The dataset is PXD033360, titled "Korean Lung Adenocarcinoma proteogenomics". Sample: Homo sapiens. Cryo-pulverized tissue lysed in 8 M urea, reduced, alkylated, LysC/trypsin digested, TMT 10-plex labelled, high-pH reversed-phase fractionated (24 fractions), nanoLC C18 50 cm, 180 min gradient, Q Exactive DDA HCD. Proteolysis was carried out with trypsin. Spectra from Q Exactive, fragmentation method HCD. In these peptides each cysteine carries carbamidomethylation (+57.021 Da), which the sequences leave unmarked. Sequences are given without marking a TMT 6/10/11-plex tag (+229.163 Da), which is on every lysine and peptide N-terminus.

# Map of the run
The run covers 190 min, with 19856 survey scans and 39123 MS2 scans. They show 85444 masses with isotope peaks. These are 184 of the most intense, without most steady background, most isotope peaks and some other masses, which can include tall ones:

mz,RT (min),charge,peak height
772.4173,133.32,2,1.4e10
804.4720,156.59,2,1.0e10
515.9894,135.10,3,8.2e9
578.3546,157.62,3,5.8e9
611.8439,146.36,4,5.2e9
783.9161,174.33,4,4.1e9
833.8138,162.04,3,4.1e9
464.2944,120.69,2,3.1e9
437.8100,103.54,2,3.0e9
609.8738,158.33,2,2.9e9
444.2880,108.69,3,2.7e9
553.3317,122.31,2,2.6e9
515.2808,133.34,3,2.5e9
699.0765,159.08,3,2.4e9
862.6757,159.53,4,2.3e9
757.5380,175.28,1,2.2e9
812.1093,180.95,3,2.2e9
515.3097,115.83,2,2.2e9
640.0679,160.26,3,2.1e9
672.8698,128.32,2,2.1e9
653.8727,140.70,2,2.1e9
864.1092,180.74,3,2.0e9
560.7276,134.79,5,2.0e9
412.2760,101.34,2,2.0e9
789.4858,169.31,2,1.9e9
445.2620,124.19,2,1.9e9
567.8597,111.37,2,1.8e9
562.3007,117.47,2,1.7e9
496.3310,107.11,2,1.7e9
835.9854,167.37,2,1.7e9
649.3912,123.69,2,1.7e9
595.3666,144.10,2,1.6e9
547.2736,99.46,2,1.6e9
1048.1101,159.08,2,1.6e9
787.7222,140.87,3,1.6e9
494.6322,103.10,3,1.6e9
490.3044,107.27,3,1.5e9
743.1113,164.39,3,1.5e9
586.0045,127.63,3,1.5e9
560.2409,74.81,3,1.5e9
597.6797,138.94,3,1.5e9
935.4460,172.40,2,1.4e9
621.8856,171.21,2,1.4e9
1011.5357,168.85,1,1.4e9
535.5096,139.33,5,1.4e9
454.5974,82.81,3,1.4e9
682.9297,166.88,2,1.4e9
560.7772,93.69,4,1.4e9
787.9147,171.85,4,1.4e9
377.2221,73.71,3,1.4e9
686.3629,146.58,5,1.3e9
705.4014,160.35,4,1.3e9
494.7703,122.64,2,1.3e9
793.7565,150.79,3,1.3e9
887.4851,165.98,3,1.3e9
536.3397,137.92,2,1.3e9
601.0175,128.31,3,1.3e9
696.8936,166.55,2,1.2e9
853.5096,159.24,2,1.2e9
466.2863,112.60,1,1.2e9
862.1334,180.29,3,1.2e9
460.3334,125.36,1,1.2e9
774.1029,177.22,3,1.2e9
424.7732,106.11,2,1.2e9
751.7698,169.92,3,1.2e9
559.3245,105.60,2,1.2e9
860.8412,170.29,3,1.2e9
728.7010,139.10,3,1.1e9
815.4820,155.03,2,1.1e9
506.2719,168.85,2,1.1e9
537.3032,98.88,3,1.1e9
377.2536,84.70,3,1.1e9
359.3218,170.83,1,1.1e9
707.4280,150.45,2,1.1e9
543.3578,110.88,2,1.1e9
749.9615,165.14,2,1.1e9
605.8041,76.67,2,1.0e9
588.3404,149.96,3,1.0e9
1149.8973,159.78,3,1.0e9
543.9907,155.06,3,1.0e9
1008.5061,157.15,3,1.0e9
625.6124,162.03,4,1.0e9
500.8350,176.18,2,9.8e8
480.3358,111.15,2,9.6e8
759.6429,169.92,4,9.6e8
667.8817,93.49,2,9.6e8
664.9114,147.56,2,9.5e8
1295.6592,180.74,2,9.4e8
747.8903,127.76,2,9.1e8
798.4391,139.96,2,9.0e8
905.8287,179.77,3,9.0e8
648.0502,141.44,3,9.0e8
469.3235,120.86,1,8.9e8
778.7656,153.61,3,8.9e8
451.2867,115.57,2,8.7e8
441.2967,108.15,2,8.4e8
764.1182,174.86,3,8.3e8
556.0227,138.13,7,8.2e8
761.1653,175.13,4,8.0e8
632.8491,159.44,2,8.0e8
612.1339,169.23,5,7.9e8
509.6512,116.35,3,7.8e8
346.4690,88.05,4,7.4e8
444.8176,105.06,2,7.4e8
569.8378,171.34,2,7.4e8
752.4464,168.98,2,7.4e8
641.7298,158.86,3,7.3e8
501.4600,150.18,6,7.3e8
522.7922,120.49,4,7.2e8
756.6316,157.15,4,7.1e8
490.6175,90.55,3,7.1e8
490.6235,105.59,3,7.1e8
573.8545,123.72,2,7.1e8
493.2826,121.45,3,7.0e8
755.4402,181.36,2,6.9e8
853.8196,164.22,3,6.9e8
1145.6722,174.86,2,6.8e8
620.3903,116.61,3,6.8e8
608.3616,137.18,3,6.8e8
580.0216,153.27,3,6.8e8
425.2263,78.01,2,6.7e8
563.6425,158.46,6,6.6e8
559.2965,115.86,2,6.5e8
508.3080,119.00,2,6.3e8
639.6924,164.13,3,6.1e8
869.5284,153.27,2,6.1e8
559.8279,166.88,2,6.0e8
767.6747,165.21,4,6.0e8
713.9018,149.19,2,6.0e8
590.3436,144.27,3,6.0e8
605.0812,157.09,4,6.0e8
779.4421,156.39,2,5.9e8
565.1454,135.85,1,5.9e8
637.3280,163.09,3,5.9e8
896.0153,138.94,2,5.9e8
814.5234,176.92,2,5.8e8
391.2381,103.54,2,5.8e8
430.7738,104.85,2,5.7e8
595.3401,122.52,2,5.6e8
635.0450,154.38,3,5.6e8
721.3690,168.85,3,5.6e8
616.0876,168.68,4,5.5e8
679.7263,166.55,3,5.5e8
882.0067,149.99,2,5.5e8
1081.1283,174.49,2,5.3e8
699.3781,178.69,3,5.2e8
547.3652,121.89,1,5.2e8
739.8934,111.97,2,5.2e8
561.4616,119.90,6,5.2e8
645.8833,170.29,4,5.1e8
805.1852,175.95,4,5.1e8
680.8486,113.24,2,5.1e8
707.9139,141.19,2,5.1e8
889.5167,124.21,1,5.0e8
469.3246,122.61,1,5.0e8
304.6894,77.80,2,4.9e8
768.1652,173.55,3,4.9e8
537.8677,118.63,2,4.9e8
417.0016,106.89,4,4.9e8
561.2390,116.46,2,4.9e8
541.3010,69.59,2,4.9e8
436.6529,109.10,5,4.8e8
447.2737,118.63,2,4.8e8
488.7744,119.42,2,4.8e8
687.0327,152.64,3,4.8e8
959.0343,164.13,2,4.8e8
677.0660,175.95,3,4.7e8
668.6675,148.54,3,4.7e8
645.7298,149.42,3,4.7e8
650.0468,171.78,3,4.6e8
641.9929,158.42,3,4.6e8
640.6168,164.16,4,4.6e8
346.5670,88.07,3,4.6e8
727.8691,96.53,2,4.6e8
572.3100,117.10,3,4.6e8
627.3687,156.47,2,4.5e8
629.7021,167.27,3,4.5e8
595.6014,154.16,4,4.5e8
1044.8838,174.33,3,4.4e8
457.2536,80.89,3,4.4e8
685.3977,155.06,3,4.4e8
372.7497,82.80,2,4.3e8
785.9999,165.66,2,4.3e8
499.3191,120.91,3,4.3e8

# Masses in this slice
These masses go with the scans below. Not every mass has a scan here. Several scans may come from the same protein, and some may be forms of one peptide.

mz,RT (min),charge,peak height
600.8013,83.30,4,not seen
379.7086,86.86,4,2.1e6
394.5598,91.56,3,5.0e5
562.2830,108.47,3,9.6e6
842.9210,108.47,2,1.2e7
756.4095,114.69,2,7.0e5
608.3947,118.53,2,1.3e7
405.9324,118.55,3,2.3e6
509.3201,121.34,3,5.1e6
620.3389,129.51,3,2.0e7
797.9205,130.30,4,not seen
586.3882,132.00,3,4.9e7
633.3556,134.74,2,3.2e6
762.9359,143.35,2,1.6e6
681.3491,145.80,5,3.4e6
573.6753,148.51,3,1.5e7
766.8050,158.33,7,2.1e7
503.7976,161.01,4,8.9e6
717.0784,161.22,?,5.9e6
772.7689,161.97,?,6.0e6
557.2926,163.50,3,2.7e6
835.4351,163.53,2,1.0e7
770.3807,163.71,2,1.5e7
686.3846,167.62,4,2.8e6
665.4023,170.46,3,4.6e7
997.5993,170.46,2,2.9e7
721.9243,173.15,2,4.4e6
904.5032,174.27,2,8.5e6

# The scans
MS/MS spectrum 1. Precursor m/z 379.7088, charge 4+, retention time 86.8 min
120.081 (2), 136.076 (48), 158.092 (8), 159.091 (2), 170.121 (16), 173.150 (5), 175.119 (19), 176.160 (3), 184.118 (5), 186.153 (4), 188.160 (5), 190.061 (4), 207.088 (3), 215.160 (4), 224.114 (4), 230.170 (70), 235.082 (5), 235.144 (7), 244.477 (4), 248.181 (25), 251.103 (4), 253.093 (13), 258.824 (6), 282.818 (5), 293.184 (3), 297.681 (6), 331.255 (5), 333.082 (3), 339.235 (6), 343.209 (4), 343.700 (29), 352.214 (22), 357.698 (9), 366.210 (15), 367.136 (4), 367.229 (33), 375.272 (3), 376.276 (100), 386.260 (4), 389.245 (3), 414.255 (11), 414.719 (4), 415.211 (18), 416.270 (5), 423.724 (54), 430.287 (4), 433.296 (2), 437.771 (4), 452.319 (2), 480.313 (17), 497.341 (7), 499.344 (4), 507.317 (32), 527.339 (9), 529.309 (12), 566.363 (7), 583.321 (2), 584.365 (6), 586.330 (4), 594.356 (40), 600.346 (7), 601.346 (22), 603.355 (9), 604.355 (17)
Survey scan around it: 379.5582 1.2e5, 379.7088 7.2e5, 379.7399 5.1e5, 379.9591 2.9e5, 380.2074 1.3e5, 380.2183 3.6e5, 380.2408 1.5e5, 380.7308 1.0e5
Sequences that fit:
- HLNHDYMK	99%
From: Protein Niban 1 (NIBAN1, Q9BZQ8)
Annotation: 136.076 is imm. Y | 184.118 is b1++ | 230.170 is tag ion | 244.477 is b4+++ | 253.093 is internal HD | 282.818 is b5+++ | 297.681 is b3++ | 339.235 is a1 | 357.698 is b4-NH3++ | 366.210 is b4++ | 367.136 is internal NHD | 367.229 is b1 | 376.276 is y1 | 414.719 is b5-H2O++ | 415.211 is b5-NH3++ | 423.724 is b5++ | 452.319 is a2 | 480.313 is b2 | 507.317 is y2 | 566.363 is a3 | 594.356 is b3

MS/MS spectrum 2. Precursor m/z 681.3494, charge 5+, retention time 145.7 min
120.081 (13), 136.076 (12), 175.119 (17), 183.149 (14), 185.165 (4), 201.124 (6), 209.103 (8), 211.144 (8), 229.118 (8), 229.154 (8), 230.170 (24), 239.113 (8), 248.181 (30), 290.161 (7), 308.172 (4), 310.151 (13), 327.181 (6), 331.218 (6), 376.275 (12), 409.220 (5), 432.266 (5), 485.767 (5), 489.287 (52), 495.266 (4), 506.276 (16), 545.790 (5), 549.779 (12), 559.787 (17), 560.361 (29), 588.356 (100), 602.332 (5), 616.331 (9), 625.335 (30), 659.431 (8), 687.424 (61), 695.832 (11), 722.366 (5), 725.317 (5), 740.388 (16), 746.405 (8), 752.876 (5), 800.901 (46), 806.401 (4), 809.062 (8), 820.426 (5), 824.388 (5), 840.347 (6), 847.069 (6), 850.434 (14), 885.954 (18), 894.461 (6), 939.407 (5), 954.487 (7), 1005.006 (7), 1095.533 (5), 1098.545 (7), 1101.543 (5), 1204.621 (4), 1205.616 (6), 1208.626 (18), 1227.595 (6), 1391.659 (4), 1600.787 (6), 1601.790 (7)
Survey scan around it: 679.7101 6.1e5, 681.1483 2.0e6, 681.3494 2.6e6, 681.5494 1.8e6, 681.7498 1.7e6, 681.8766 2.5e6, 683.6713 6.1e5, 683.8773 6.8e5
Sequences that fit:
- TTGVVLDSGDGVTHAVPIYEGFAM[+15.9949]PHSIMR	90%
From: Alpha-centractin (ACTR1A, P61163) (or a close relative)
Annotation: 120.081 is imm. F | 136.076 is imm. Y | 175.119 is y1 | 183.149 is internal PI-CO | 201.124 is internal VT | 209.103 is internal HA | 211.144 is internal PI | 229.118 is internal LD | 230.170 is tag ion | 239.113 is internal TH | 308.172 is internal HAV | 310.151 is internal THA | 331.218 is b1 | 409.220 is internal VTHA | 432.266 is b2 | 489.287 is b3 | 506.276 is y4 | 560.361 is a4 | 588.356 is b4 | 659.431 is a5 | 687.424 is b5 | 740.388 is y6 | 820.426 is b15++ | 824.388 is y14-NH3++ | 894.461 is y8-CH4SO | 1098.545 is y10-CH4SO | 1227.595 is y11-CH4SO | 1600.787 is y14-CH4SO | 1601.790 is y14-CH4SO 13C

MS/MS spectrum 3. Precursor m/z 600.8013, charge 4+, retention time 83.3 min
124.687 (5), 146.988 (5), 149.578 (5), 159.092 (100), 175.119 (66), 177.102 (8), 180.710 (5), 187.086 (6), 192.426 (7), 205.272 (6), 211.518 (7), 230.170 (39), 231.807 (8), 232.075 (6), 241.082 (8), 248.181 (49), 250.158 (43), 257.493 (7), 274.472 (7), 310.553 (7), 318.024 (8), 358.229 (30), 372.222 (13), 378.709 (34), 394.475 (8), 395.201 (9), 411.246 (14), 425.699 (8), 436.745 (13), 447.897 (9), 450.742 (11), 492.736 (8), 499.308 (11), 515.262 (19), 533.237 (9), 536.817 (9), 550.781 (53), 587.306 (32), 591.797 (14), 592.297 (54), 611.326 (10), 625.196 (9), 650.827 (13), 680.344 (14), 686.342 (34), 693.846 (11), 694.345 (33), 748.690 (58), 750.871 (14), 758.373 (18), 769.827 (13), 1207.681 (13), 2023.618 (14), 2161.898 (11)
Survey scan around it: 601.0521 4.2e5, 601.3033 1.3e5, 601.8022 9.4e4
Sequences that fit:
- QQREEEATWQEQEAPRR	99%
From: [F-actin]-monooxygenase MICAL2 (MICAL2, O94851)
Annotation: 159.092 is imm. W | 175.119 is y1 | 230.170 is tag ion | 250.158 is y4++ | 358.229 is b1 | 378.709 is y6++ | 411.246 is y3-NH3 | 450.742 is b5++ | 499.308 is y4 | 515.262 is b6++ | 550.781 is b7++ | 592.297 is b8-H2O++ | 611.326 is y5-NH3 | 650.827 is y10++ | 686.342 is y11++ | 694.345 is b9++ | 750.871 is y12++ | 758.373 is b10++

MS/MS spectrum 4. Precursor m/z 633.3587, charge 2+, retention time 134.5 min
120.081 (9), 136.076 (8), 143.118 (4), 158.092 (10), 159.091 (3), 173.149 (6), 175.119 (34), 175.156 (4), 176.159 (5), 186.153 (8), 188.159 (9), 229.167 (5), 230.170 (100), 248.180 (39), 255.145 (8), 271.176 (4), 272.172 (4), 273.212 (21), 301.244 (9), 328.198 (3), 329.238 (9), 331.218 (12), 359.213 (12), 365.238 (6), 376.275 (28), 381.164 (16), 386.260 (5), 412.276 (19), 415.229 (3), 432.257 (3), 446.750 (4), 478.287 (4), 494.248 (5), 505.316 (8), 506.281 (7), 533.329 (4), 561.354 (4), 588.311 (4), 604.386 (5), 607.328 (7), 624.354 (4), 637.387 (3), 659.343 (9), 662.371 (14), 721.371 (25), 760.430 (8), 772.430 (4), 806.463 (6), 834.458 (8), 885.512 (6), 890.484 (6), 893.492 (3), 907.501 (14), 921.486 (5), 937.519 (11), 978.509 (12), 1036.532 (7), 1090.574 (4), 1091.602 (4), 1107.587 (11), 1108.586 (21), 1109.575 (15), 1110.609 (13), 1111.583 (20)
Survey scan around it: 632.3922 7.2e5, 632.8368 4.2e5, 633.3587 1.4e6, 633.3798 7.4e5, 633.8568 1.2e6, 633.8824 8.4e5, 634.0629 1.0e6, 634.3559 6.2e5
Sequences that fit:
- EFTNLSGIR	99%
From: Ubiquitin carboxyl-terminal hydrolase 40 (USP40, Q9NVE5)
Annotation: 120.081 is imm. F | 158.092 is y1-NH3 | 175.119 is y1 | 230.170 is tag ion | 271.176 is y2-NH3 | 328.198 is y3-NH3 | 331.218 is a1 | 359.213 is b1 | 415.229 is y4-NH3 | 432.257 is y4 | 478.287 is a2 | 506.281 is b2 | 607.328 is b3 | 624.354 is prec-H2O++ | 721.371 is b4 | 760.430 is y7 | 806.463 is a5 | 834.458 is b5 | 893.492 is a6 | 907.501 is y8 | 921.486 is b6 | 978.509 is b7 | 1091.602 is b8

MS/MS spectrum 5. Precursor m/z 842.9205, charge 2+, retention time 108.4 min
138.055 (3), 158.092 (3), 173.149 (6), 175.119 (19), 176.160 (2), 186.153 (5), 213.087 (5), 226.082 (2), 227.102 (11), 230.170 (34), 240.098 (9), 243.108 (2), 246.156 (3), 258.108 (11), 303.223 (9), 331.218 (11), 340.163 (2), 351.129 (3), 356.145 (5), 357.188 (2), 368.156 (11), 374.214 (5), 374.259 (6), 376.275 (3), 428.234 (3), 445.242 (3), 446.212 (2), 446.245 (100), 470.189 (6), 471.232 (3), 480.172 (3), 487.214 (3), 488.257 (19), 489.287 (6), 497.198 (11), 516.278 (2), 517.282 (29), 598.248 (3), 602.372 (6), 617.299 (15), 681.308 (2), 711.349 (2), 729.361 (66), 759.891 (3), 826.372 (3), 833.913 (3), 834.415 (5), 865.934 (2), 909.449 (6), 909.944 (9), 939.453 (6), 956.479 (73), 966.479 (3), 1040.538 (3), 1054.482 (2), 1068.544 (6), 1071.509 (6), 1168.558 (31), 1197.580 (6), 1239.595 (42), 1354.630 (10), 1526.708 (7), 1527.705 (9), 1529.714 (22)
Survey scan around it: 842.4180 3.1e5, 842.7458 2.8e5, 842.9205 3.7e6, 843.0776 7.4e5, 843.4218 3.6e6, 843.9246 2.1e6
Sequences that fit:
- TDAPDLPEENQAR	99%
From: Complement C5 (C5, P01031)
Annotation: 158.092 is y1-NH3 | 175.119 is y1 | 213.087 is internal PD | 227.102 is internal PE | 230.170 is tag ion | 243.108 is internal NQ | 246.156 is y2 | 303.223 is a1 | 331.218 is b1 | 356.145 is internal PEE | 357.188 is y3-NH3 | 374.214 is y3 | 428.234 is b2-H2O | 446.245 is b2 | 470.189 is internal PEEN | 471.232 is y4-NH3 | 488.257 is y4 | 489.287 is a3 | 517.282 is b3 | 598.248 is internal PEENQ | 617.299 is y5 | 681.308 is internal PDLPEE | 711.349 is b5-H2O | 729.361 is b5 | 826.372 is y7-NH3 | 833.913 is prec-H2O++ | 834.415 is prec-H2O++ 13C | 939.453 is y8-NH3 | 956.479 is y8 | 1054.482 is y9-NH3 | 1068.544 is b8 | 1071.509 is y9 | 1168.558 is y10 | 1197.580 is b9 | 1239.595 is y11 | 1354.630 is y12

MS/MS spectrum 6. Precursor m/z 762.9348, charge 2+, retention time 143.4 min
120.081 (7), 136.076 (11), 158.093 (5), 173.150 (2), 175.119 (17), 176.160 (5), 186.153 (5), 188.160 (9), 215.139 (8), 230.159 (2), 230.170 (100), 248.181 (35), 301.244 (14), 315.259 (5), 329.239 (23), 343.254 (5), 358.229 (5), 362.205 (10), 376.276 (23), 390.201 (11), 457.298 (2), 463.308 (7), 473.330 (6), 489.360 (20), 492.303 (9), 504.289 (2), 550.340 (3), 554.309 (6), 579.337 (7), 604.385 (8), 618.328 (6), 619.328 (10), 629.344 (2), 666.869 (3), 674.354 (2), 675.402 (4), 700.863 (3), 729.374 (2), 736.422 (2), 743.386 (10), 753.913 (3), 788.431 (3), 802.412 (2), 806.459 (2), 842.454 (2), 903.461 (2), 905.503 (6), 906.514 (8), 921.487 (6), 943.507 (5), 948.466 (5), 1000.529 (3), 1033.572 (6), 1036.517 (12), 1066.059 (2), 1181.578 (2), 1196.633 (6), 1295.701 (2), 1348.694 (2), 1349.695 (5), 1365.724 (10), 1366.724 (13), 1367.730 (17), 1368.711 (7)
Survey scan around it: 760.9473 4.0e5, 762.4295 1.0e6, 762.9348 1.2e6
Sequences that fit:
- VYSLNDDLK	99%
From: Complement C5 (C5, P01031)
Annotation: 136.076 is imm. Y | 230.170 is tag ion | 301.244 is a1 | 329.239 is b1 | 376.276 is y1 | 489.360 is y2 | 492.303 is b2 | 579.337 is b3 | 604.385 is y3 | 806.459 is b5 | 921.487 is b6 | 1033.572 is y7 | 1036.517 is b7 | 1196.633 is y8

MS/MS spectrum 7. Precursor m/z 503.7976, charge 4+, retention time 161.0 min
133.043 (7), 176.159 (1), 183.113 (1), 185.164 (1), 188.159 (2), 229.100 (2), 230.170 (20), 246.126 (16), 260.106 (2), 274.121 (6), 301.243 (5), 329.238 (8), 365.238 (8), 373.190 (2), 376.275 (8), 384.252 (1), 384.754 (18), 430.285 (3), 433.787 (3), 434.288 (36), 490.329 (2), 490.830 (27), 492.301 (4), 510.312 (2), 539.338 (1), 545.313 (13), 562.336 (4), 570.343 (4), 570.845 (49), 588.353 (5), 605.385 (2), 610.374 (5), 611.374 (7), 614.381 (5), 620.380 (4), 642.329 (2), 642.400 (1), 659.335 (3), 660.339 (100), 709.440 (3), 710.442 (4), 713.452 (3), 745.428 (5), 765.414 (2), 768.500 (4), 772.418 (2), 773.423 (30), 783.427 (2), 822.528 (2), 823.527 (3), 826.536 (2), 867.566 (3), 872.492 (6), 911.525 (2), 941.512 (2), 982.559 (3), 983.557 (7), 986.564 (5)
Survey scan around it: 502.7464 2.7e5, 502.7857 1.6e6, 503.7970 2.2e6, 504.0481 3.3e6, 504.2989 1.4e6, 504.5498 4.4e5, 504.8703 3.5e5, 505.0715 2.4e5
Sequences that fit: none found

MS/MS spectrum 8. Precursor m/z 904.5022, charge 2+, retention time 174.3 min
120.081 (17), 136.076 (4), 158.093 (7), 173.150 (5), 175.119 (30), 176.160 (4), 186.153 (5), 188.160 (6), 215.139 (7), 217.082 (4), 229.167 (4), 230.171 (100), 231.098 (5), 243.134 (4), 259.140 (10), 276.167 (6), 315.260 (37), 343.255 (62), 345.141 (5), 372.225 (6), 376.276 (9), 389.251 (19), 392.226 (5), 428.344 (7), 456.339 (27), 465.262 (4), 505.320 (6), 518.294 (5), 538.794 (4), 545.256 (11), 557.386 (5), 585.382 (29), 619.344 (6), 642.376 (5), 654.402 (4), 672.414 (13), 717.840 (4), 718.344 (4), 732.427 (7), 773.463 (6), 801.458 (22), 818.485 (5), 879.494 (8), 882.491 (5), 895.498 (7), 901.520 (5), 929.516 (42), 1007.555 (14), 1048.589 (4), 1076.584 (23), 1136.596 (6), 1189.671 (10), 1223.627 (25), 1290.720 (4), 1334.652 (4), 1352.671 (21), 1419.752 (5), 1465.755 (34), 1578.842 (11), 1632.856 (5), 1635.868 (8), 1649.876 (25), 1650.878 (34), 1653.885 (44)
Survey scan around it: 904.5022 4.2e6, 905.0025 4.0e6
Sequences that fit:
- LLESEQFLTELTR	99%
From: Signal recognition particle 14 kDa protein (SRP14, P37108)
Annotation: 120.081 is imm. F | 158.093 is y1-NH3 | 175.119 is y1 | 215.139 is internal LT | 217.082 is internal ES | 230.171 is tag ion | 231.098 is internal TE | 243.134 is internal LE | 259.140 is y2-NH3 | 276.167 is y2 | 315.260 is a1 | 343.255 is b1 | 345.141 is internal SEQ | 372.225 is y3-NH3 | 389.251 is y3 | 428.344 is a2 | 456.339 is b2 | 518.294 is y4 | 557.386 is a3 | 585.382 is b3 | 619.344 is y5 | 654.402 is b4-H2O | 672.414 is b4 | 732.427 is y6 | 773.463 is a5 | 801.458 is b5 | 879.494 is y7 | 895.498 is prec-H2O++ | 901.520 is a6 | 929.516 is b6 | 1007.555 is y8 | 1048.589 is a7 | 1076.584 is b7 | 1136.596 is y9 | 1189.671 is b8 | 1223.627 is y10 | 1290.720 is b9 | 1334.652 is y11-H2O | 1352.671 is y11 | 1419.752 is b10 | 1465.755 is y12

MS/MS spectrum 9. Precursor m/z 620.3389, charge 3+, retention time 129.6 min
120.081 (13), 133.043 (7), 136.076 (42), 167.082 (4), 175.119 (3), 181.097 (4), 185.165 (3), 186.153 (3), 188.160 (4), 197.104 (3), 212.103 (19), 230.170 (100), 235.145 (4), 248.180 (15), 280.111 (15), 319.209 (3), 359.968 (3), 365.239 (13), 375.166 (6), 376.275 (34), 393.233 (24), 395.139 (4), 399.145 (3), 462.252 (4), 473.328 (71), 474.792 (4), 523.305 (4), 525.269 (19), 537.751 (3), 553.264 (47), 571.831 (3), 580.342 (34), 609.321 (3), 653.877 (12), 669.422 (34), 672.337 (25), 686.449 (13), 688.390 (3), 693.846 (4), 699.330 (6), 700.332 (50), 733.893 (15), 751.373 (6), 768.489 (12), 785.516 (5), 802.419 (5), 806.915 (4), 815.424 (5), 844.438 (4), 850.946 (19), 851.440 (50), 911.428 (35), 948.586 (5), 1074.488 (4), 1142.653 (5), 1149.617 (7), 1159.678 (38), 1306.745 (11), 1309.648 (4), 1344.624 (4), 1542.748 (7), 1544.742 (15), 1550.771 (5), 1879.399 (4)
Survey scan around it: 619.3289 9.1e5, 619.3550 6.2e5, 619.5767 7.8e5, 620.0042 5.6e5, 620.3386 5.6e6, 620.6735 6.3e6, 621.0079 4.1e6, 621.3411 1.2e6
Sequences that fit:
- YCFPNYVGRPK	99%
From: Alpha-centractin (ACTR1A, P61163) (or a close relative)
Annotation: 120.081 is imm. F | 133.043 is imm. C(cam) | 136.076 is imm. Y | 212.103 is internal PN | 230.170 is tag ion | 365.239 is a1 | 375.166 is internal PNY | 376.275 is y1 | 393.233 is b1 | 473.328 is y2 | 474.792 is y6++ | 523.305 is y7-NH3++ | 525.269 is a2 | 553.264 is b2 | 571.831 is y8-NH3++ | 580.342 is y8++ | 653.877 is y9++ | 669.422 is y4-NH3 | 672.337 is a3 | 686.449 is y4 | 693.846 is b9++ | 700.332 is b3 | 733.893 is y10++ | 768.489 is y5-NH3 | 785.516 is y5 | 911.428 is b5 | 948.586 is y6 | 1074.488 is b6 | 1142.653 is y8-NH3 | 1159.678 is y8 | 1306.745 is y9

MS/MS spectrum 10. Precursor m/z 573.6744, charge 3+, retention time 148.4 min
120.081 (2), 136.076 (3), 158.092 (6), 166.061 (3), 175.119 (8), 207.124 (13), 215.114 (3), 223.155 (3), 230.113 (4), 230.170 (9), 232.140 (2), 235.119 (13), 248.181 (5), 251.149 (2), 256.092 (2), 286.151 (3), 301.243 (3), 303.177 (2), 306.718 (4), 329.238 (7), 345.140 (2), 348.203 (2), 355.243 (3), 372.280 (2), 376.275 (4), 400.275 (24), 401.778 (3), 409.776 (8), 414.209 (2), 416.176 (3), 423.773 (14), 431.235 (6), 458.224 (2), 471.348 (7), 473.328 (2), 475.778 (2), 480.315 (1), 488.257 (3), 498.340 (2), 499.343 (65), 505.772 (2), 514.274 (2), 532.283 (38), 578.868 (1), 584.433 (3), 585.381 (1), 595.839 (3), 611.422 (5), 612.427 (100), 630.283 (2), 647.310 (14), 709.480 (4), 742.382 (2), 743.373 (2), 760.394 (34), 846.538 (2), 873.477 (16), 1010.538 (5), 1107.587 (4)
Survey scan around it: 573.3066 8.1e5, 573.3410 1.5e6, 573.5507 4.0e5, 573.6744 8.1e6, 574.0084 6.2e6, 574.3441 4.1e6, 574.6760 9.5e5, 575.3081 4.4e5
Sequences that fit:
- VAVLPHILDTGAAGR	99%
From: Protein disulfide-isomerase A6 (PDIA6, Q15084)
Annotation: 158.092 is y1-NH3 | 175.119 is y1 | 207.124 is internal PH-CO | 215.114 is y2-NH3 | 223.155 is internal HI-CO | 230.113 is internal TGA | 230.170 is tag ion | 232.140 is y2 | 235.119 is internal PH | 251.149 is internal HI | 286.151 is y3-NH3 | 301.243 is a1 | 303.177 is y3 | 329.238 is b1 | 345.140 is internal DTGA | 348.203 is internal LPH | 372.280 is a2 | 400.275 is b2 | 414.209 is y5-NH3 | 423.773 is b6++ | 431.235 is y5 | 471.348 is a3 | 480.315 is b7++ | 499.343 is b3 | 505.772 is y10++ | 514.274 is y6-H2O | 532.283 is y6 | 584.433 is a4 | 612.427 is b4 | 630.283 is y7-NH3 | 647.310 is y7 | 709.480 is b5 | 742.382 is y8-H2O | 743.373 is y8-NH3 | 760.394 is y8 | 846.538 is b6 | 873.477 is y9 | 1010.538 is y10 | 1107.587 is y11

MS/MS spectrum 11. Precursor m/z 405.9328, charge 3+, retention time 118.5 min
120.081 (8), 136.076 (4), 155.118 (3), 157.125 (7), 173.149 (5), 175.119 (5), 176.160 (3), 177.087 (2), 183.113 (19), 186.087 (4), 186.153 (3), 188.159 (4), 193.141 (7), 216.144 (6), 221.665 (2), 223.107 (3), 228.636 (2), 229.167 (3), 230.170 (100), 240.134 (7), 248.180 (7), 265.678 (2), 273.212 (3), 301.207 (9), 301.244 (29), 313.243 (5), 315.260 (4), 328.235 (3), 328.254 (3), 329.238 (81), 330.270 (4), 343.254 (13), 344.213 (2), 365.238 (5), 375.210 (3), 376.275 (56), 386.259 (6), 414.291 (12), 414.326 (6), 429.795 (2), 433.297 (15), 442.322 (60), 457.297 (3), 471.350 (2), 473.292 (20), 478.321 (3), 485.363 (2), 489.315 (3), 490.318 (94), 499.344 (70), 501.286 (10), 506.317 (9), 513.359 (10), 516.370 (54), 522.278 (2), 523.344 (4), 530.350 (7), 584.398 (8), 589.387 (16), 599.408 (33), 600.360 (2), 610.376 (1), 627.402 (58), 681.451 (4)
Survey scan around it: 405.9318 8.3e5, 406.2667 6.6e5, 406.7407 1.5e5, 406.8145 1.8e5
Sequences that fit:
- VLGQVNK	99%
From: Complement C5 (C5, P01031)
Annotation: 186.087 is internal GQ | 230.170 is tag ion | 301.244 is a1 | 329.238 is b1 | 376.275 is y1 | 414.326 is a2 | 442.322 is b2 | 471.350 is a3 | 473.292 is y2-NH3 | 490.318 is y2 | 499.344 is b3 | 589.387 is y3 | 599.408 is a4 | 610.376 is b4-NH3 | 627.402 is b4

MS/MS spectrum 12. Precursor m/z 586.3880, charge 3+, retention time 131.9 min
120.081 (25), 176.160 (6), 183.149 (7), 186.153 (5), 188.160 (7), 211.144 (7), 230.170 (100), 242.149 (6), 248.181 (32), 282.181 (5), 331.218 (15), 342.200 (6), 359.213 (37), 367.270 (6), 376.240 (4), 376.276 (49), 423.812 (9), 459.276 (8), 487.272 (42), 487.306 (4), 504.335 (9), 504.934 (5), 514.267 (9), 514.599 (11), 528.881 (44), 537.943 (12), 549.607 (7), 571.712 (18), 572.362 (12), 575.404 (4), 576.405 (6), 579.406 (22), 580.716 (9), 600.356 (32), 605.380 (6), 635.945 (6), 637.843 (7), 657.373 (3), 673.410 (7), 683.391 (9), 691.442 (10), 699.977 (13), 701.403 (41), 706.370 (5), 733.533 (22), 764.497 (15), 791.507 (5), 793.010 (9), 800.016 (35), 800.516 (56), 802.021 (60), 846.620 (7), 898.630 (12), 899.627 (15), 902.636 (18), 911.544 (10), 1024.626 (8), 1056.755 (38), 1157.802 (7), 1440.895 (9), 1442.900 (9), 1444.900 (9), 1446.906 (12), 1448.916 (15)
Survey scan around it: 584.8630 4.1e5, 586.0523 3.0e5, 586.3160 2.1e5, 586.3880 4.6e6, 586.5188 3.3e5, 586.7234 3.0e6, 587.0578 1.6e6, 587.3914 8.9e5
Sequences that fit:
- EQLTPLIKK	99%
From: Apolipoprotein A-II (APOA2, P02652)
Annotation: 183.149 is internal PL-CO | 211.144 is internal PL | 230.170 is tag ion | 242.149 is internal QL | 331.218 is a1 | 359.213 is b1 | 367.270 is y2++ | 376.276 is y1 | 423.812 is y3++ | 459.276 is a2 | 487.272 is b2 | 528.881 is y5++ | 572.362 is a3 | 579.406 is y6++ | 580.716 is prec-NH3+++ | 600.356 is b3 | 635.945 is y7++ | 673.410 is a4 | 683.391 is b4-H2O | 691.442 is b8++ | 699.977 is y8++ | 701.403 is b4 | 733.533 is y2 | 846.620 is y3 | 911.544 is b6 | 1024.626 is b7 | 1056.755 is y5 | 1157.802 is y6

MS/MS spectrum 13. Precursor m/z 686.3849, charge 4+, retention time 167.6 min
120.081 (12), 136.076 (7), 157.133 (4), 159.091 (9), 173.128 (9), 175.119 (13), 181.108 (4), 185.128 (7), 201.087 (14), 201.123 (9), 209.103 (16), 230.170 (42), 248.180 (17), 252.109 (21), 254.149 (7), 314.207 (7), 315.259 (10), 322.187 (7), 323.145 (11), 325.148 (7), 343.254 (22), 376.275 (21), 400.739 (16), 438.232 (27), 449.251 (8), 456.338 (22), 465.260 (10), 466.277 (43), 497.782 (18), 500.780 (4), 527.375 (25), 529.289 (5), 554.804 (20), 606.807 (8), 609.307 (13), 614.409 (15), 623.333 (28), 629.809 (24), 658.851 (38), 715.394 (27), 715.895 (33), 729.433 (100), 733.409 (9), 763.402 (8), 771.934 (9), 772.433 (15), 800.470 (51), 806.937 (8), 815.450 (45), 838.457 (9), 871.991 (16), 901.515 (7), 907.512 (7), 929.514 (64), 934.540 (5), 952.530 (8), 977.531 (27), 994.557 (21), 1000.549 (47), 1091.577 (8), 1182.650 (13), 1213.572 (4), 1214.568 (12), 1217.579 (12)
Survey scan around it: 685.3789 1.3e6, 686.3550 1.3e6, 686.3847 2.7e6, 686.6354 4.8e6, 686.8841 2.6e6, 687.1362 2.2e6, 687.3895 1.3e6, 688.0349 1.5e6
Sequences that fit:
- LLASDAEALSLLAHNPFAGRPPPR	99%
From: Lipase maturation factor 1 (LMF1, Q96S06)
Annotation: 120.081 is imm. F | 157.133 is internal LA-CO | 173.128 is internal LS-CO | 175.119 is y1 | 181.108 is internal AH-CO | 185.128 is internal LA | 201.087 is internal AE | 201.123 is internal LS | 209.103 is internal AH | 230.170 is tag ion | 252.109 is internal HN | 314.207 is internal LSL | 315.259 is a1 | 322.187 is internal LAH | 323.145 is internal AHN | 343.254 is b1 | 449.251 is y8++ | 456.338 is b2 | 466.277 is y4 | 497.782 is y9++ | 527.375 is b3 | 529.289 is internal PFAGR | 554.804 is y10++ | 614.409 is b4 | 623.333 is y11++ | 658.851 is y12++ | 715.394 is y13++ | 715.895 is y13++ 13C | 729.433 is b5 | 733.409 is y7-NH3 | 771.934 is y14++ | 772.433 is y14++ 13C | 800.470 is b6 | 806.937 is y15-NH3++ | 815.450 is y15++ | 871.991 is y16++ | 901.515 is a7 | 907.512 is y17++ | 929.514 is b7 | 977.531 is y9-NH3 | 994.557 is y9 | 1000.549 is b8 | 1091.577 is y10-NH3 | 1182.650 is b10-H2O

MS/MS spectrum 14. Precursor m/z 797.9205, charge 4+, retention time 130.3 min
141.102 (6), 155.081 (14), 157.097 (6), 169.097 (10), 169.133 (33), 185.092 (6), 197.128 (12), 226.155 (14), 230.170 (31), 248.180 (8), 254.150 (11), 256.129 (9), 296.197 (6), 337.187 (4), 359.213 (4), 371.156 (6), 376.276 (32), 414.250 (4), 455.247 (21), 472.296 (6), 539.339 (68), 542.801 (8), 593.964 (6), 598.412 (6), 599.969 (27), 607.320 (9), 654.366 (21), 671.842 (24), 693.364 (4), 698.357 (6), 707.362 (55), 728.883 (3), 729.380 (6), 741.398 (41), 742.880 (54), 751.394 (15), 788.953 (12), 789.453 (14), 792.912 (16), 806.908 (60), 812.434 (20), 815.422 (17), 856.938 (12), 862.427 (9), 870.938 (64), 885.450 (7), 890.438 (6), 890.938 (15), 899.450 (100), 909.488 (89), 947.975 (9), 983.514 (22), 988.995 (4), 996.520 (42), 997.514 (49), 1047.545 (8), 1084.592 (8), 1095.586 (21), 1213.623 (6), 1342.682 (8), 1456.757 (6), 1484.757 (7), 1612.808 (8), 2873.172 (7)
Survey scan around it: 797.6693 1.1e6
Sequences that fit:
- ELAQRQEEEAAQQGPVVVSPASDYK at M+1	99%
From: Sperm-associated antigen 7 (SPAG7, O75391)
Annotation: 141.102 is internal PA-CO | 155.081 is internal GP | 157.097 is internal SP-CO | 169.097 is internal PA | 169.133 is internal PV-CO | 185.092 is internal SP | 197.128 is internal PV | 230.170 is tag ion | 254.150 is internal GPV | 256.129 is internal SPA | 296.197 is internal PVV | 359.213 is b1 | 371.156 is internal PASD | 376.276 is y1 | 414.250 is b5++ | 455.247 is y6++ | 472.296 is b2 | 539.339 is y2 | 542.801 is b7++ | 607.320 is b8++ | 654.366 is y3 | 671.842 is b9++ | 698.357 is b10-H2O++ | 707.362 is b10++ | 741.398 is y4 | 742.880 is b11++ | 806.908 is b12++ | 812.434 is y5 | 862.427 is b13-NH3++ | 870.938 is b13++ | 890.438 is b14-H2O++ | 890.938 is b14-NH3++ | 899.450 is b14++ | 909.488 is y6 | 947.975 is b15++ | 988.995 is b16-NH3++ | 996.520 is y7 | 997.514 is b16++ | 1084.592 is b7 | 1095.586 is y8 | 1342.682 is b9 | 1456.757 is a11 | 1484.757 is b11 | 1612.808 is b12

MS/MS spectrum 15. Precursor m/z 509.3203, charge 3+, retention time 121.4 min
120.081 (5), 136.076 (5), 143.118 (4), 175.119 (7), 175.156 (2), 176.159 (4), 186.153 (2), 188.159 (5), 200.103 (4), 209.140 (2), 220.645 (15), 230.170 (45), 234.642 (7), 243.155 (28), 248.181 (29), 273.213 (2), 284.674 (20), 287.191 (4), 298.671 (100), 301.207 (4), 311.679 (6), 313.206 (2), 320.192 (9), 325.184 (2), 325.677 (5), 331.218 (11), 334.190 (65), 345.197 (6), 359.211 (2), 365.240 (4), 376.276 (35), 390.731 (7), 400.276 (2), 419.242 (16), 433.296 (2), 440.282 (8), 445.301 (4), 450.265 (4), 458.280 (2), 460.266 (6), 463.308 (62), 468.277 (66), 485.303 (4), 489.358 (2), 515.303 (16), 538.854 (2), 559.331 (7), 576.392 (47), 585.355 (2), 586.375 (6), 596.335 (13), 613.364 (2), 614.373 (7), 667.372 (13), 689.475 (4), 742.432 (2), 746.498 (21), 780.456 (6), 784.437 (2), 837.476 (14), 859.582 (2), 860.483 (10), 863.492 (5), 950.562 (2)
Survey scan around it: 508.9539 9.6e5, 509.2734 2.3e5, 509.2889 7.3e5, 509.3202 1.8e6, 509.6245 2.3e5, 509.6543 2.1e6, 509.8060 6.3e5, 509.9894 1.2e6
Sequences that fit:
- THQALGILSK	99%
From: Lamina-associated polypeptide 2, isoform alpha (TMPO, P42166)
Annotation: 200.103 is internal QA | 230.170 is tag ion | 234.642 is b2++ | 298.671 is b3++ | 325.184 is b4-H2O++ | 325.677 is b4-NH3++ | 331.218 is b1 | 334.190 is b4++ | 365.240 is y5-NH3++ | 376.276 is y1 | 390.731 is b5++ | 419.242 is b6++ | 440.282 is a2 | 445.301 is y2-H2O | 450.265 is b2-H2O | 463.308 is y2 | 468.277 is b2 | 576.392 is y3 | 596.335 is b3 | 667.372 is b4 | 689.475 is y4 | 746.498 is y5 | 780.456 is b5 | 837.476 is b6 | 859.582 is y6 | 950.562 is b7

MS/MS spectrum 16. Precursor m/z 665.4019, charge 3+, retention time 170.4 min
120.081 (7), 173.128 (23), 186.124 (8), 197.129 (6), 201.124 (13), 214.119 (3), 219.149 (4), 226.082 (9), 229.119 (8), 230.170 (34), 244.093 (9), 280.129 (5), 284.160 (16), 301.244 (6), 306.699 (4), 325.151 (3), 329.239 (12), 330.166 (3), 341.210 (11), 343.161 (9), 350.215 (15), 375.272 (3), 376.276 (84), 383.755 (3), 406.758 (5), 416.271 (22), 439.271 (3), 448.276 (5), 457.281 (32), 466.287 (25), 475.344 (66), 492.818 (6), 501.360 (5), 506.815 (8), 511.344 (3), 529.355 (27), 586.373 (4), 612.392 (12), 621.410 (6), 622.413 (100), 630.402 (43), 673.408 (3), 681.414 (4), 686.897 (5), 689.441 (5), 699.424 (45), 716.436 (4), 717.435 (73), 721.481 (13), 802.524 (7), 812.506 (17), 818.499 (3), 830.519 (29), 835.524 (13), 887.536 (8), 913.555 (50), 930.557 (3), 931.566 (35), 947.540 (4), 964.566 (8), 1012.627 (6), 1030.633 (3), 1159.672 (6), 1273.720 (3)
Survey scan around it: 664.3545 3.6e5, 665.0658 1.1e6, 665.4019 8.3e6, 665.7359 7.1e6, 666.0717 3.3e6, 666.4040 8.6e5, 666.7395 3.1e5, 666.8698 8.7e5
Sequences that fit:
- VSITSITVENVFVK	99%
From: Complement C5 (C5, P01031)
Annotation: 120.081 is imm. F | 173.128 is internal SI-CO | 186.124 is internal NV-CO | 201.124 is internal SI | 214.119 is internal NV | 226.082 is internal EN-H2O | 229.119 is internal VE | 230.170 is tag ion | 244.093 is internal EN | 301.244 is a1 | 325.151 is internal VEN-H2O | 329.239 is b1 | 330.166 is internal TVE | 343.161 is internal VEN | 376.276 is y1 | 416.271 is b2 | 475.344 is y2 | 501.360 is a3 | 511.344 is b3-H2O | 529.355 is b3 | 612.392 is b4-H2O | 622.413 is y3 | 630.402 is b4 | 689.441 is a5 | 699.424 is b5-H2O | 717.435 is b5 | 721.481 is y4 | 802.524 is a6 | 812.506 is b6-H2O | 818.499 is y5-NH3 | 830.519 is b6 | 835.524 is y5 | 913.555 is b7-H2O | 931.566 is b7 | 947.540 is y6-NH3 | 964.566 is y6 | 1012.627 is b8-H2O | 1030.633 is b8 | 1159.672 is b9 | 1273.720 is b10

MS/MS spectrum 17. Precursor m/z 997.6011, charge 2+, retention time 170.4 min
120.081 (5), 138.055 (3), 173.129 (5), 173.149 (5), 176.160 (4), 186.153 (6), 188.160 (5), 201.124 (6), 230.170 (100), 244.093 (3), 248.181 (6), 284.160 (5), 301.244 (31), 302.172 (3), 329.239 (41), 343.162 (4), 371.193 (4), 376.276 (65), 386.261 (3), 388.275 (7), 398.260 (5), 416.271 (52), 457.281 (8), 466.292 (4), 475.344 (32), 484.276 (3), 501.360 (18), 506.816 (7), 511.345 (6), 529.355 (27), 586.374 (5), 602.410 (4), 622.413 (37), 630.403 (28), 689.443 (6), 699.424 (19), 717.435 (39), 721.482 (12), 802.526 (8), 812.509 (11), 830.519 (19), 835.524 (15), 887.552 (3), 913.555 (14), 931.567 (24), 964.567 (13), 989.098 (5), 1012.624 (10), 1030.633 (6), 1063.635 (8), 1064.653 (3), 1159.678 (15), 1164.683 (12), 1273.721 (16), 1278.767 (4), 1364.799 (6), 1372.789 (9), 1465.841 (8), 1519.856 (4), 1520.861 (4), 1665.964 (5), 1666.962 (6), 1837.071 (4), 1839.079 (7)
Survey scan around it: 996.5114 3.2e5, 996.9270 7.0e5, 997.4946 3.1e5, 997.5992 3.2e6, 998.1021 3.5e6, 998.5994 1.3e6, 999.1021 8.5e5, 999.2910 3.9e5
Same neutral mass as scan 16, at another charge and at about the same time. The peaks in common include that scan's b9, b10, y1, y2, y3, y4, y5 and y6.
Sequences that fit:
- VSITSITVENVFVK	99%
From: Complement C5 (C5, P01031)
Annotation: 120.081 is imm. F | 173.129 is internal SI-CO | 201.124 is internal SI | 230.170 is tag ion | 244.093 is internal EN | 284.160 is internal SIT-H2O | 301.244 is a1 | 302.172 is internal SIT | 329.239 is b1 | 343.162 is internal VEN | 376.276 is y1 | 388.275 is a2 | 398.260 is b2-H2O | 416.271 is b2 | 475.344 is y2 | 501.360 is a3 | 511.345 is b3-H2O | 529.355 is b3 | 602.410 is a4 | 622.413 is y3 | 630.403 is b4 | 689.443 is a5 | 699.424 is b5-H2O | 717.435 is b5 | 721.482 is y4 | 802.526 is a6 | 812.509 is b6-H2O | 830.519 is b6 | 835.524 is y5 | 913.555 is b7-H2O | 931.567 is b7 | 964.567 is y6 | 1012.624 is b8-H2O | 1030.633 is b8 | 1063.635 is y7 | 1159.678 is b9 | 1164.683 is y8 | 1273.721 is b10 | 1364.799 is y10 | 1372.789 is b11 | 1465.841 is y11 | 1519.856 is b12 | 1520.861 is b12 13C | 1665.964 is y13 | 1666.962 is y13 13C

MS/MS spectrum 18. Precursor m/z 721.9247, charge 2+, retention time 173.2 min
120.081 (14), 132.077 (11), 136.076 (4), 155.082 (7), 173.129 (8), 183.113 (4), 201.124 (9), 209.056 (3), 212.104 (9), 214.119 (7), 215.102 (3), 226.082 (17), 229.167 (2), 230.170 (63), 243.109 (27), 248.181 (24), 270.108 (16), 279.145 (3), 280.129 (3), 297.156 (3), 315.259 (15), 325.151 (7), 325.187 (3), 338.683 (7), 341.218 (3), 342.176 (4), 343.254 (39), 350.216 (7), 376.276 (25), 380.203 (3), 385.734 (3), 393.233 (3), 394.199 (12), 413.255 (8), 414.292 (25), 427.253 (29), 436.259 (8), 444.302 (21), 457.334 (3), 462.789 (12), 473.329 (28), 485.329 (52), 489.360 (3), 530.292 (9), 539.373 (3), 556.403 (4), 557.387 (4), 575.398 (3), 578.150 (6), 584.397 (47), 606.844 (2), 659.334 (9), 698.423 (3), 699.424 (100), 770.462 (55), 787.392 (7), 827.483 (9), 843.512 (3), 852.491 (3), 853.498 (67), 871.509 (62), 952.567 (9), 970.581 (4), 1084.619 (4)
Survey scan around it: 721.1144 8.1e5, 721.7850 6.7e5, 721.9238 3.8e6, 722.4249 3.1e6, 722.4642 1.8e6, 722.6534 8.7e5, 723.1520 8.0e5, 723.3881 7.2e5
Sequences that fit:
- LAAVDATVNQVL	99%
From: Protein disulfide-isomerase A6 (PDIA6, Q15084)
Annotation: 173.129 is internal TV-CO | 183.113 is internal TV-H2O | 201.124 is internal TV | 214.119 is internal VN | 215.102 is internal VD | 230.170 is tag ion | 243.109 is internal NQ | 315.259 is a1 | 341.218 is y3-H2O | 342.176 is internal VNQ | 343.254 is b1 | 414.292 is b2 | 457.334 is a3 | 485.329 is b3 | 556.403 is a4 | 584.397 is b4 | 699.424 is b5 | 770.462 is b6 | 843.512 is a7 | 853.498 is b7-H2O | 871.509 is b7 | 952.567 is b8-H2O | 970.581 is b8 | 1084.619 is b9

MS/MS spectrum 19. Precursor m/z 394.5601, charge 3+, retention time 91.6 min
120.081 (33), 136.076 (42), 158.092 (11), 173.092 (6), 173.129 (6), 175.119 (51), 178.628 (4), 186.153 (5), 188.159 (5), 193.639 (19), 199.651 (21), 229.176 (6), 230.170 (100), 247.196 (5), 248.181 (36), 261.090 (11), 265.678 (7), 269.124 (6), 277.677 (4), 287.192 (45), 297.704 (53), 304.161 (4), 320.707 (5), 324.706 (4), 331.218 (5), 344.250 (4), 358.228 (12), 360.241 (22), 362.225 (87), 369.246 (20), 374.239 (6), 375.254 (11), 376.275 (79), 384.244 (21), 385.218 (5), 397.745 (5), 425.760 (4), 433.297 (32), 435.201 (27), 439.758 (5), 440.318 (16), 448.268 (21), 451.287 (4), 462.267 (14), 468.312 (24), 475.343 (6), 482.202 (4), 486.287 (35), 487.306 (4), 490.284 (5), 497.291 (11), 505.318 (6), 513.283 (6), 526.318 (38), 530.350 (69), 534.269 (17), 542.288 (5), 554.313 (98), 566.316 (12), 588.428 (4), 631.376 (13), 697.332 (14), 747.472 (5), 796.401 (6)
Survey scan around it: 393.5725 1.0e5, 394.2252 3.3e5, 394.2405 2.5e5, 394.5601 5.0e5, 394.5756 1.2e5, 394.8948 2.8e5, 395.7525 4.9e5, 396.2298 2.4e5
Sequences that fit:
- RVYVMER	99%
From: [F-actin]-monooxygenase MICAL2 (MICAL2, O94851) (or a close relative)
Annotation: 136.076 is imm. Y | 158.092 is y1-NH3 | 175.119 is y1 | 193.639 is b1++ | 230.170 is tag ion | 304.161 is y2 | 324.706 is b3++ | 374.239 is b4++ | 435.201 is y3 | 439.758 is b5++ | 468.312 is b2-NH3 | 534.269 is y4 | 631.376 is b3-NH3 | 697.332 is y5 | 747.472 is b4 | 796.401 is y6

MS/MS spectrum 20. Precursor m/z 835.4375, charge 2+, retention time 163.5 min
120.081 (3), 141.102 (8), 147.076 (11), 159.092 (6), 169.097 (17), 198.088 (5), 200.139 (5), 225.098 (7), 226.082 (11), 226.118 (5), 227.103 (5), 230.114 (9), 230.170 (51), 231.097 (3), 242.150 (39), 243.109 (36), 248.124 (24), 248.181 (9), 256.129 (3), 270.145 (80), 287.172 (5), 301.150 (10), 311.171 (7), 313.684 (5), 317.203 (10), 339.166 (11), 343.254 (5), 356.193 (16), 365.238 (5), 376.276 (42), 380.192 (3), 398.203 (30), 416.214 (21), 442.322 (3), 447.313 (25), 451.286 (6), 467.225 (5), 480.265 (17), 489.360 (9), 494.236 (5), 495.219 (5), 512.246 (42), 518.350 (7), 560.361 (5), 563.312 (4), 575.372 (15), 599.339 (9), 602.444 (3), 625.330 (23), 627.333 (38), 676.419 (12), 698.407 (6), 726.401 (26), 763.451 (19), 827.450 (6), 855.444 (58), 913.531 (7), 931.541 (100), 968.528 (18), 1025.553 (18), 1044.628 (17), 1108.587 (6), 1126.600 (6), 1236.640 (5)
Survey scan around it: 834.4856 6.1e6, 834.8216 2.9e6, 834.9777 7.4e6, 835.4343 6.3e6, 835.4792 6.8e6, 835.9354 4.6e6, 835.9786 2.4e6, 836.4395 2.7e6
Sequences that fit:
- SYFVELGTQPATQ	99%
From: Apolipoprotein A-II (APOA2, P02652)
Annotation: 120.081 is imm. F | 147.076 is y1 | 230.114 is y2-H2O | 230.170 is tag ion | 231.097 is y2-NH3 | 248.124 is y2 | 270.145 is internal PAT | 301.150 is y3-H2O | 317.203 is b1 | 398.203 is y4-H2O | 416.214 is y4 | 480.265 is b2 | 599.339 is a3 | 627.333 is b3 | 698.407 is a4 | 726.401 is b4 | 827.450 is a5 | 855.444 is b5 | 968.528 is b6 | 1025.553 is b7 | 1108.587 is b8-H2O | 1126.600 is b8 | 1236.640 is b9-H2O

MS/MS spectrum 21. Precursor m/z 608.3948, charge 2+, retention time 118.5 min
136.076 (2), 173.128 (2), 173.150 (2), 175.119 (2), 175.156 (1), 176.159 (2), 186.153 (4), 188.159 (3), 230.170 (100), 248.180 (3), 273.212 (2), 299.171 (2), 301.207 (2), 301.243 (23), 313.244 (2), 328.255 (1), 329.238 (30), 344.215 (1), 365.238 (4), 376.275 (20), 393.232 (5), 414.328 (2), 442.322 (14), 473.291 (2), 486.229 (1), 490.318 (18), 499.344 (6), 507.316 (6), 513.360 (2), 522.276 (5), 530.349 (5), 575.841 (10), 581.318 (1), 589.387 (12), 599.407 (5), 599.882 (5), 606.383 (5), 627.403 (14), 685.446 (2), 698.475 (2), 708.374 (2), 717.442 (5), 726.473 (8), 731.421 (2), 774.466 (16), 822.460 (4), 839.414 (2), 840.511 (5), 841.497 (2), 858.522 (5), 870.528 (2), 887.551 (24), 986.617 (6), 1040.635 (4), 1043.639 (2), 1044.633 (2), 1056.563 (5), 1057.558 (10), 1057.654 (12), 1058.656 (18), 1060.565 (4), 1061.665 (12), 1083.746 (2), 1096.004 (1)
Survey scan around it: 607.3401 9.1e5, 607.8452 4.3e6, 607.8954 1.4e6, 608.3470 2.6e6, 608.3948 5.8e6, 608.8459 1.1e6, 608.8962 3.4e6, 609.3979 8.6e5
The same neutral mass as scan 11, in a different charge state and at about the same time. Shared peaks include that scan's b1, b2, b3, b4, y1, y2 and y3.
Sequences that fit:
- VLGQVNK	99%
From: Complement C5 (C5, P01031)
Annotation: 230.170 is tag ion | 299.171 is internal LGQ | 301.243 is a1 | 329.238 is b1 | 376.275 is y1 | 414.328 is a2 | 442.322 is b2 | 473.291 is y2-NH3 | 490.318 is y2 | 499.344 is b3 | 589.387 is y3 | 599.407 is a4 | 599.882 is prec-NH3++ | 627.403 is b4 | 698.475 is a5 | 717.442 is y4 | 726.473 is b5 | 774.466 is y5 | 840.511 is b6 | 870.528 is y6-NH3 | 887.551 is y6

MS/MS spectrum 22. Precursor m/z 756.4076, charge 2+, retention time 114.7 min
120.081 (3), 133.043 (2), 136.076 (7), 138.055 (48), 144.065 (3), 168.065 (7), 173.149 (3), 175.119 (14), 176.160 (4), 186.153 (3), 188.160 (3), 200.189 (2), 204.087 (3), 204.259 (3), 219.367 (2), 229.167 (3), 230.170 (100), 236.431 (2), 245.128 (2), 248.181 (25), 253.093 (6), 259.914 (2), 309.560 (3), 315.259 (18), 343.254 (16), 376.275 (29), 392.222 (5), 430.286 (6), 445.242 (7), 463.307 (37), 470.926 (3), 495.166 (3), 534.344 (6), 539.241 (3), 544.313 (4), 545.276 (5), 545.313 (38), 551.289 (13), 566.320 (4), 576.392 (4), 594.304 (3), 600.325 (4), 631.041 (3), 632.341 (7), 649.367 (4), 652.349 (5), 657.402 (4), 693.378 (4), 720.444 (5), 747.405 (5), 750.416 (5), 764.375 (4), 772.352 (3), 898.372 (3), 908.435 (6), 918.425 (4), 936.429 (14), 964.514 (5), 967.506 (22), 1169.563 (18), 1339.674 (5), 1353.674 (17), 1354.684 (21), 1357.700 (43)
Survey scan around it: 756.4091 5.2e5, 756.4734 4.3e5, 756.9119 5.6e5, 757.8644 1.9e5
Sequences that fit:
- LSDSCGSISK	99%
From: G protein-regulated inducer of neurite outgrowth 3 (GPRIN3, Q6ZVF9)
Annotation: 133.043 is imm. C(cam) | 230.170 is tag ion | 315.259 is a1 | 343.254 is b1 | 376.275 is y1 | 430.286 is b2 | 463.307 is y2 | 545.313 is b3 | 576.392 is y3 | 632.341 is b4 | 720.444 is y5 | 747.405 is prec-H2O++ | 908.435 is a7 | 918.425 is b7-H2O | 936.429 is b7 | 967.506 is y7 | 1169.563 is y9

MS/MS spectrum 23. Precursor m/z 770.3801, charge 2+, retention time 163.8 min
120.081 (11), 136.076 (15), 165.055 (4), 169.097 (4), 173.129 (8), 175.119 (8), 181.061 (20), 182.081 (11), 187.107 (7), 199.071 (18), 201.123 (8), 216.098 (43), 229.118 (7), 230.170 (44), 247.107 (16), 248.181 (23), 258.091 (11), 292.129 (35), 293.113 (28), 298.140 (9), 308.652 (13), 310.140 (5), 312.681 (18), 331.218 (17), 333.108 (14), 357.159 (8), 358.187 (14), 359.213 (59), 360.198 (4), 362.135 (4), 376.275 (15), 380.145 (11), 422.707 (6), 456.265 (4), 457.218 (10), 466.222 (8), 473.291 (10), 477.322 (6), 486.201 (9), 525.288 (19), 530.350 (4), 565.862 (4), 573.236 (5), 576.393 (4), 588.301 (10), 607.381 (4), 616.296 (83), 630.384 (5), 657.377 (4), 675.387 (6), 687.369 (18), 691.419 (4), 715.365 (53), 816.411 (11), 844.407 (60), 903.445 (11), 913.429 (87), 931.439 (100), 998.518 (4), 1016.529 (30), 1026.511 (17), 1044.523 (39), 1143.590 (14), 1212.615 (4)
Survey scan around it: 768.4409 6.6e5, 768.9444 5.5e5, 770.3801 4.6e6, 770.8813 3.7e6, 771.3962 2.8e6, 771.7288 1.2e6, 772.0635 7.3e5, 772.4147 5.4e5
Sequences that fit:
- EPCVESLVSQY	99%
From: Apolipoprotein A-II (APOA2, P02652)
Annotation: 136.076 is imm. Y | 169.097 is internal VS-H2O | 173.129 is internal SL-CO | 182.081 is y1 | 187.107 is internal VS | 201.123 is internal SL | 216.098 is internal SQ | 229.118 is internal VE | 230.170 is tag ion | 258.091 is internal PC | 292.129 is y2-H2O | 293.113 is y2-NH3 | 310.140 is y2 | 331.218 is a1 | 357.159 is internal PCV | 359.213 is b1 | 380.145 is y3-NH3 | 456.265 is b2 | 486.201 is internal PCVE | 573.236 is internal PCVES | 588.301 is a3 | 616.296 is b3 | 687.369 is a4 | 715.365 is b4 | 816.411 is a5 | 844.407 is b5 | 903.445 is a6 | 913.429 is b6-H2O | 931.439 is b6 | 1016.529 is a7 | 1026.511 is b7-H2O | 1044.523 is b7 | 1143.590 is b8 | 1212.615 is b9-H2O

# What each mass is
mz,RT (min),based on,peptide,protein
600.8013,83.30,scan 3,QQREEEATWQEQEAPRR,MICAL2
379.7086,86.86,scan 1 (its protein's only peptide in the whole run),HLNHDYMK,NIBAN1 (rests on one peptide)
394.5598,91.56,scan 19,RVYVMER,MICAL2 (or a close relative)
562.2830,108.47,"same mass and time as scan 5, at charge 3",TDAPDLPEENQAR,C5
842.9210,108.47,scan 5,TDAPDLPEENQAR,C5
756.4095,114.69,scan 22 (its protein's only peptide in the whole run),LSDSCGSISK,GPRIN3 (rests on one peptide)
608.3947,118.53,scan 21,VLGQVNK,C5
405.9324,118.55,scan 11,VLGQVNK,C5
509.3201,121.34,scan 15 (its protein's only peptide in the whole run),THQALGILSK,TMPO (rests on one peptide)
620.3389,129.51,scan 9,YCFPNYVGRPK,ACTR1A (or a close relative)
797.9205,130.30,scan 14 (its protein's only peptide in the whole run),ELAQRQEEEAAQQGPVVVSPASDYK at M+1,SPAG7 (rests on one peptide)
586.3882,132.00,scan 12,EQLTPLIKK,APOA2
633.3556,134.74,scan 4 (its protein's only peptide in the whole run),EFTNLSGIR,USP40 (rests on one peptide)
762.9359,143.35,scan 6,VYSLNDDLK,C5
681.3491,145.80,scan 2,TTGVVLDSGDGVTHAVPIYEGFAM[+15.9949]PHSIMR,ACTR1A (or a close relative)
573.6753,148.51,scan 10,VAVLPHILDTGAAGR,PDIA6
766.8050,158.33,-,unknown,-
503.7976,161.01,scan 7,unknown,-
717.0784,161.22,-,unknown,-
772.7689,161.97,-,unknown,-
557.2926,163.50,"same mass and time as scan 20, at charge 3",SYFVELGTQPATQ,APOA2
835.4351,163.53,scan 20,SYFVELGTQPATQ,APOA2
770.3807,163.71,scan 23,EPCVESLVSQY,APOA2
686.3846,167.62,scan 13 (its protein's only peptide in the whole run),LLASDAEALSLLAHNPFAGRPPPR,LMF1 (rests on one peptide)
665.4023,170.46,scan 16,VSITSITVENVFVK,C5
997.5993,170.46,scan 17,VSITSITVENVFVK,C5
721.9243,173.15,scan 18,LAAVDATVNQVL,PDIA6
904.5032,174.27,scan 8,LLESEQFLTELTR,SRP14

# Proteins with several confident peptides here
- Scans 2 and 9: 2 peptides of Alpha-centractin (ACTR1A, P61163). These scans cover residues 33-43 and 153-182 of its 376 residues. Each could also come from a close relative.
- Scans 3 and 19: 2 peptides of [F-actin]-monooxygenase MICAL2 (MICAL2, O94851). These scans cover residues 1008-1014 and 1074-1090 of its 1957 residues. 1 of the peptides could also come from a close relative.
- Scans 5, 6, 11, 16, 17 and 21: 4 peptides of Complement C5 (C5, P01031). These scans cover residues 145-153, 437-449, 1085-1091 and 1563-1576 of its 1676 residues.
- Scans 10 and 18: 2 peptides of Protein disulfide-isomerase A6 (PDIA6, Q15084). These scans cover residues 217-228 and 299-313 of its 440 residues.
- Scans 12, 20 and 23: 3 peptides of Apolipoprotein A-II (APOA2, P02652). These scans cover residues 27-37, 70-78 and 88-100 of its 100 residues.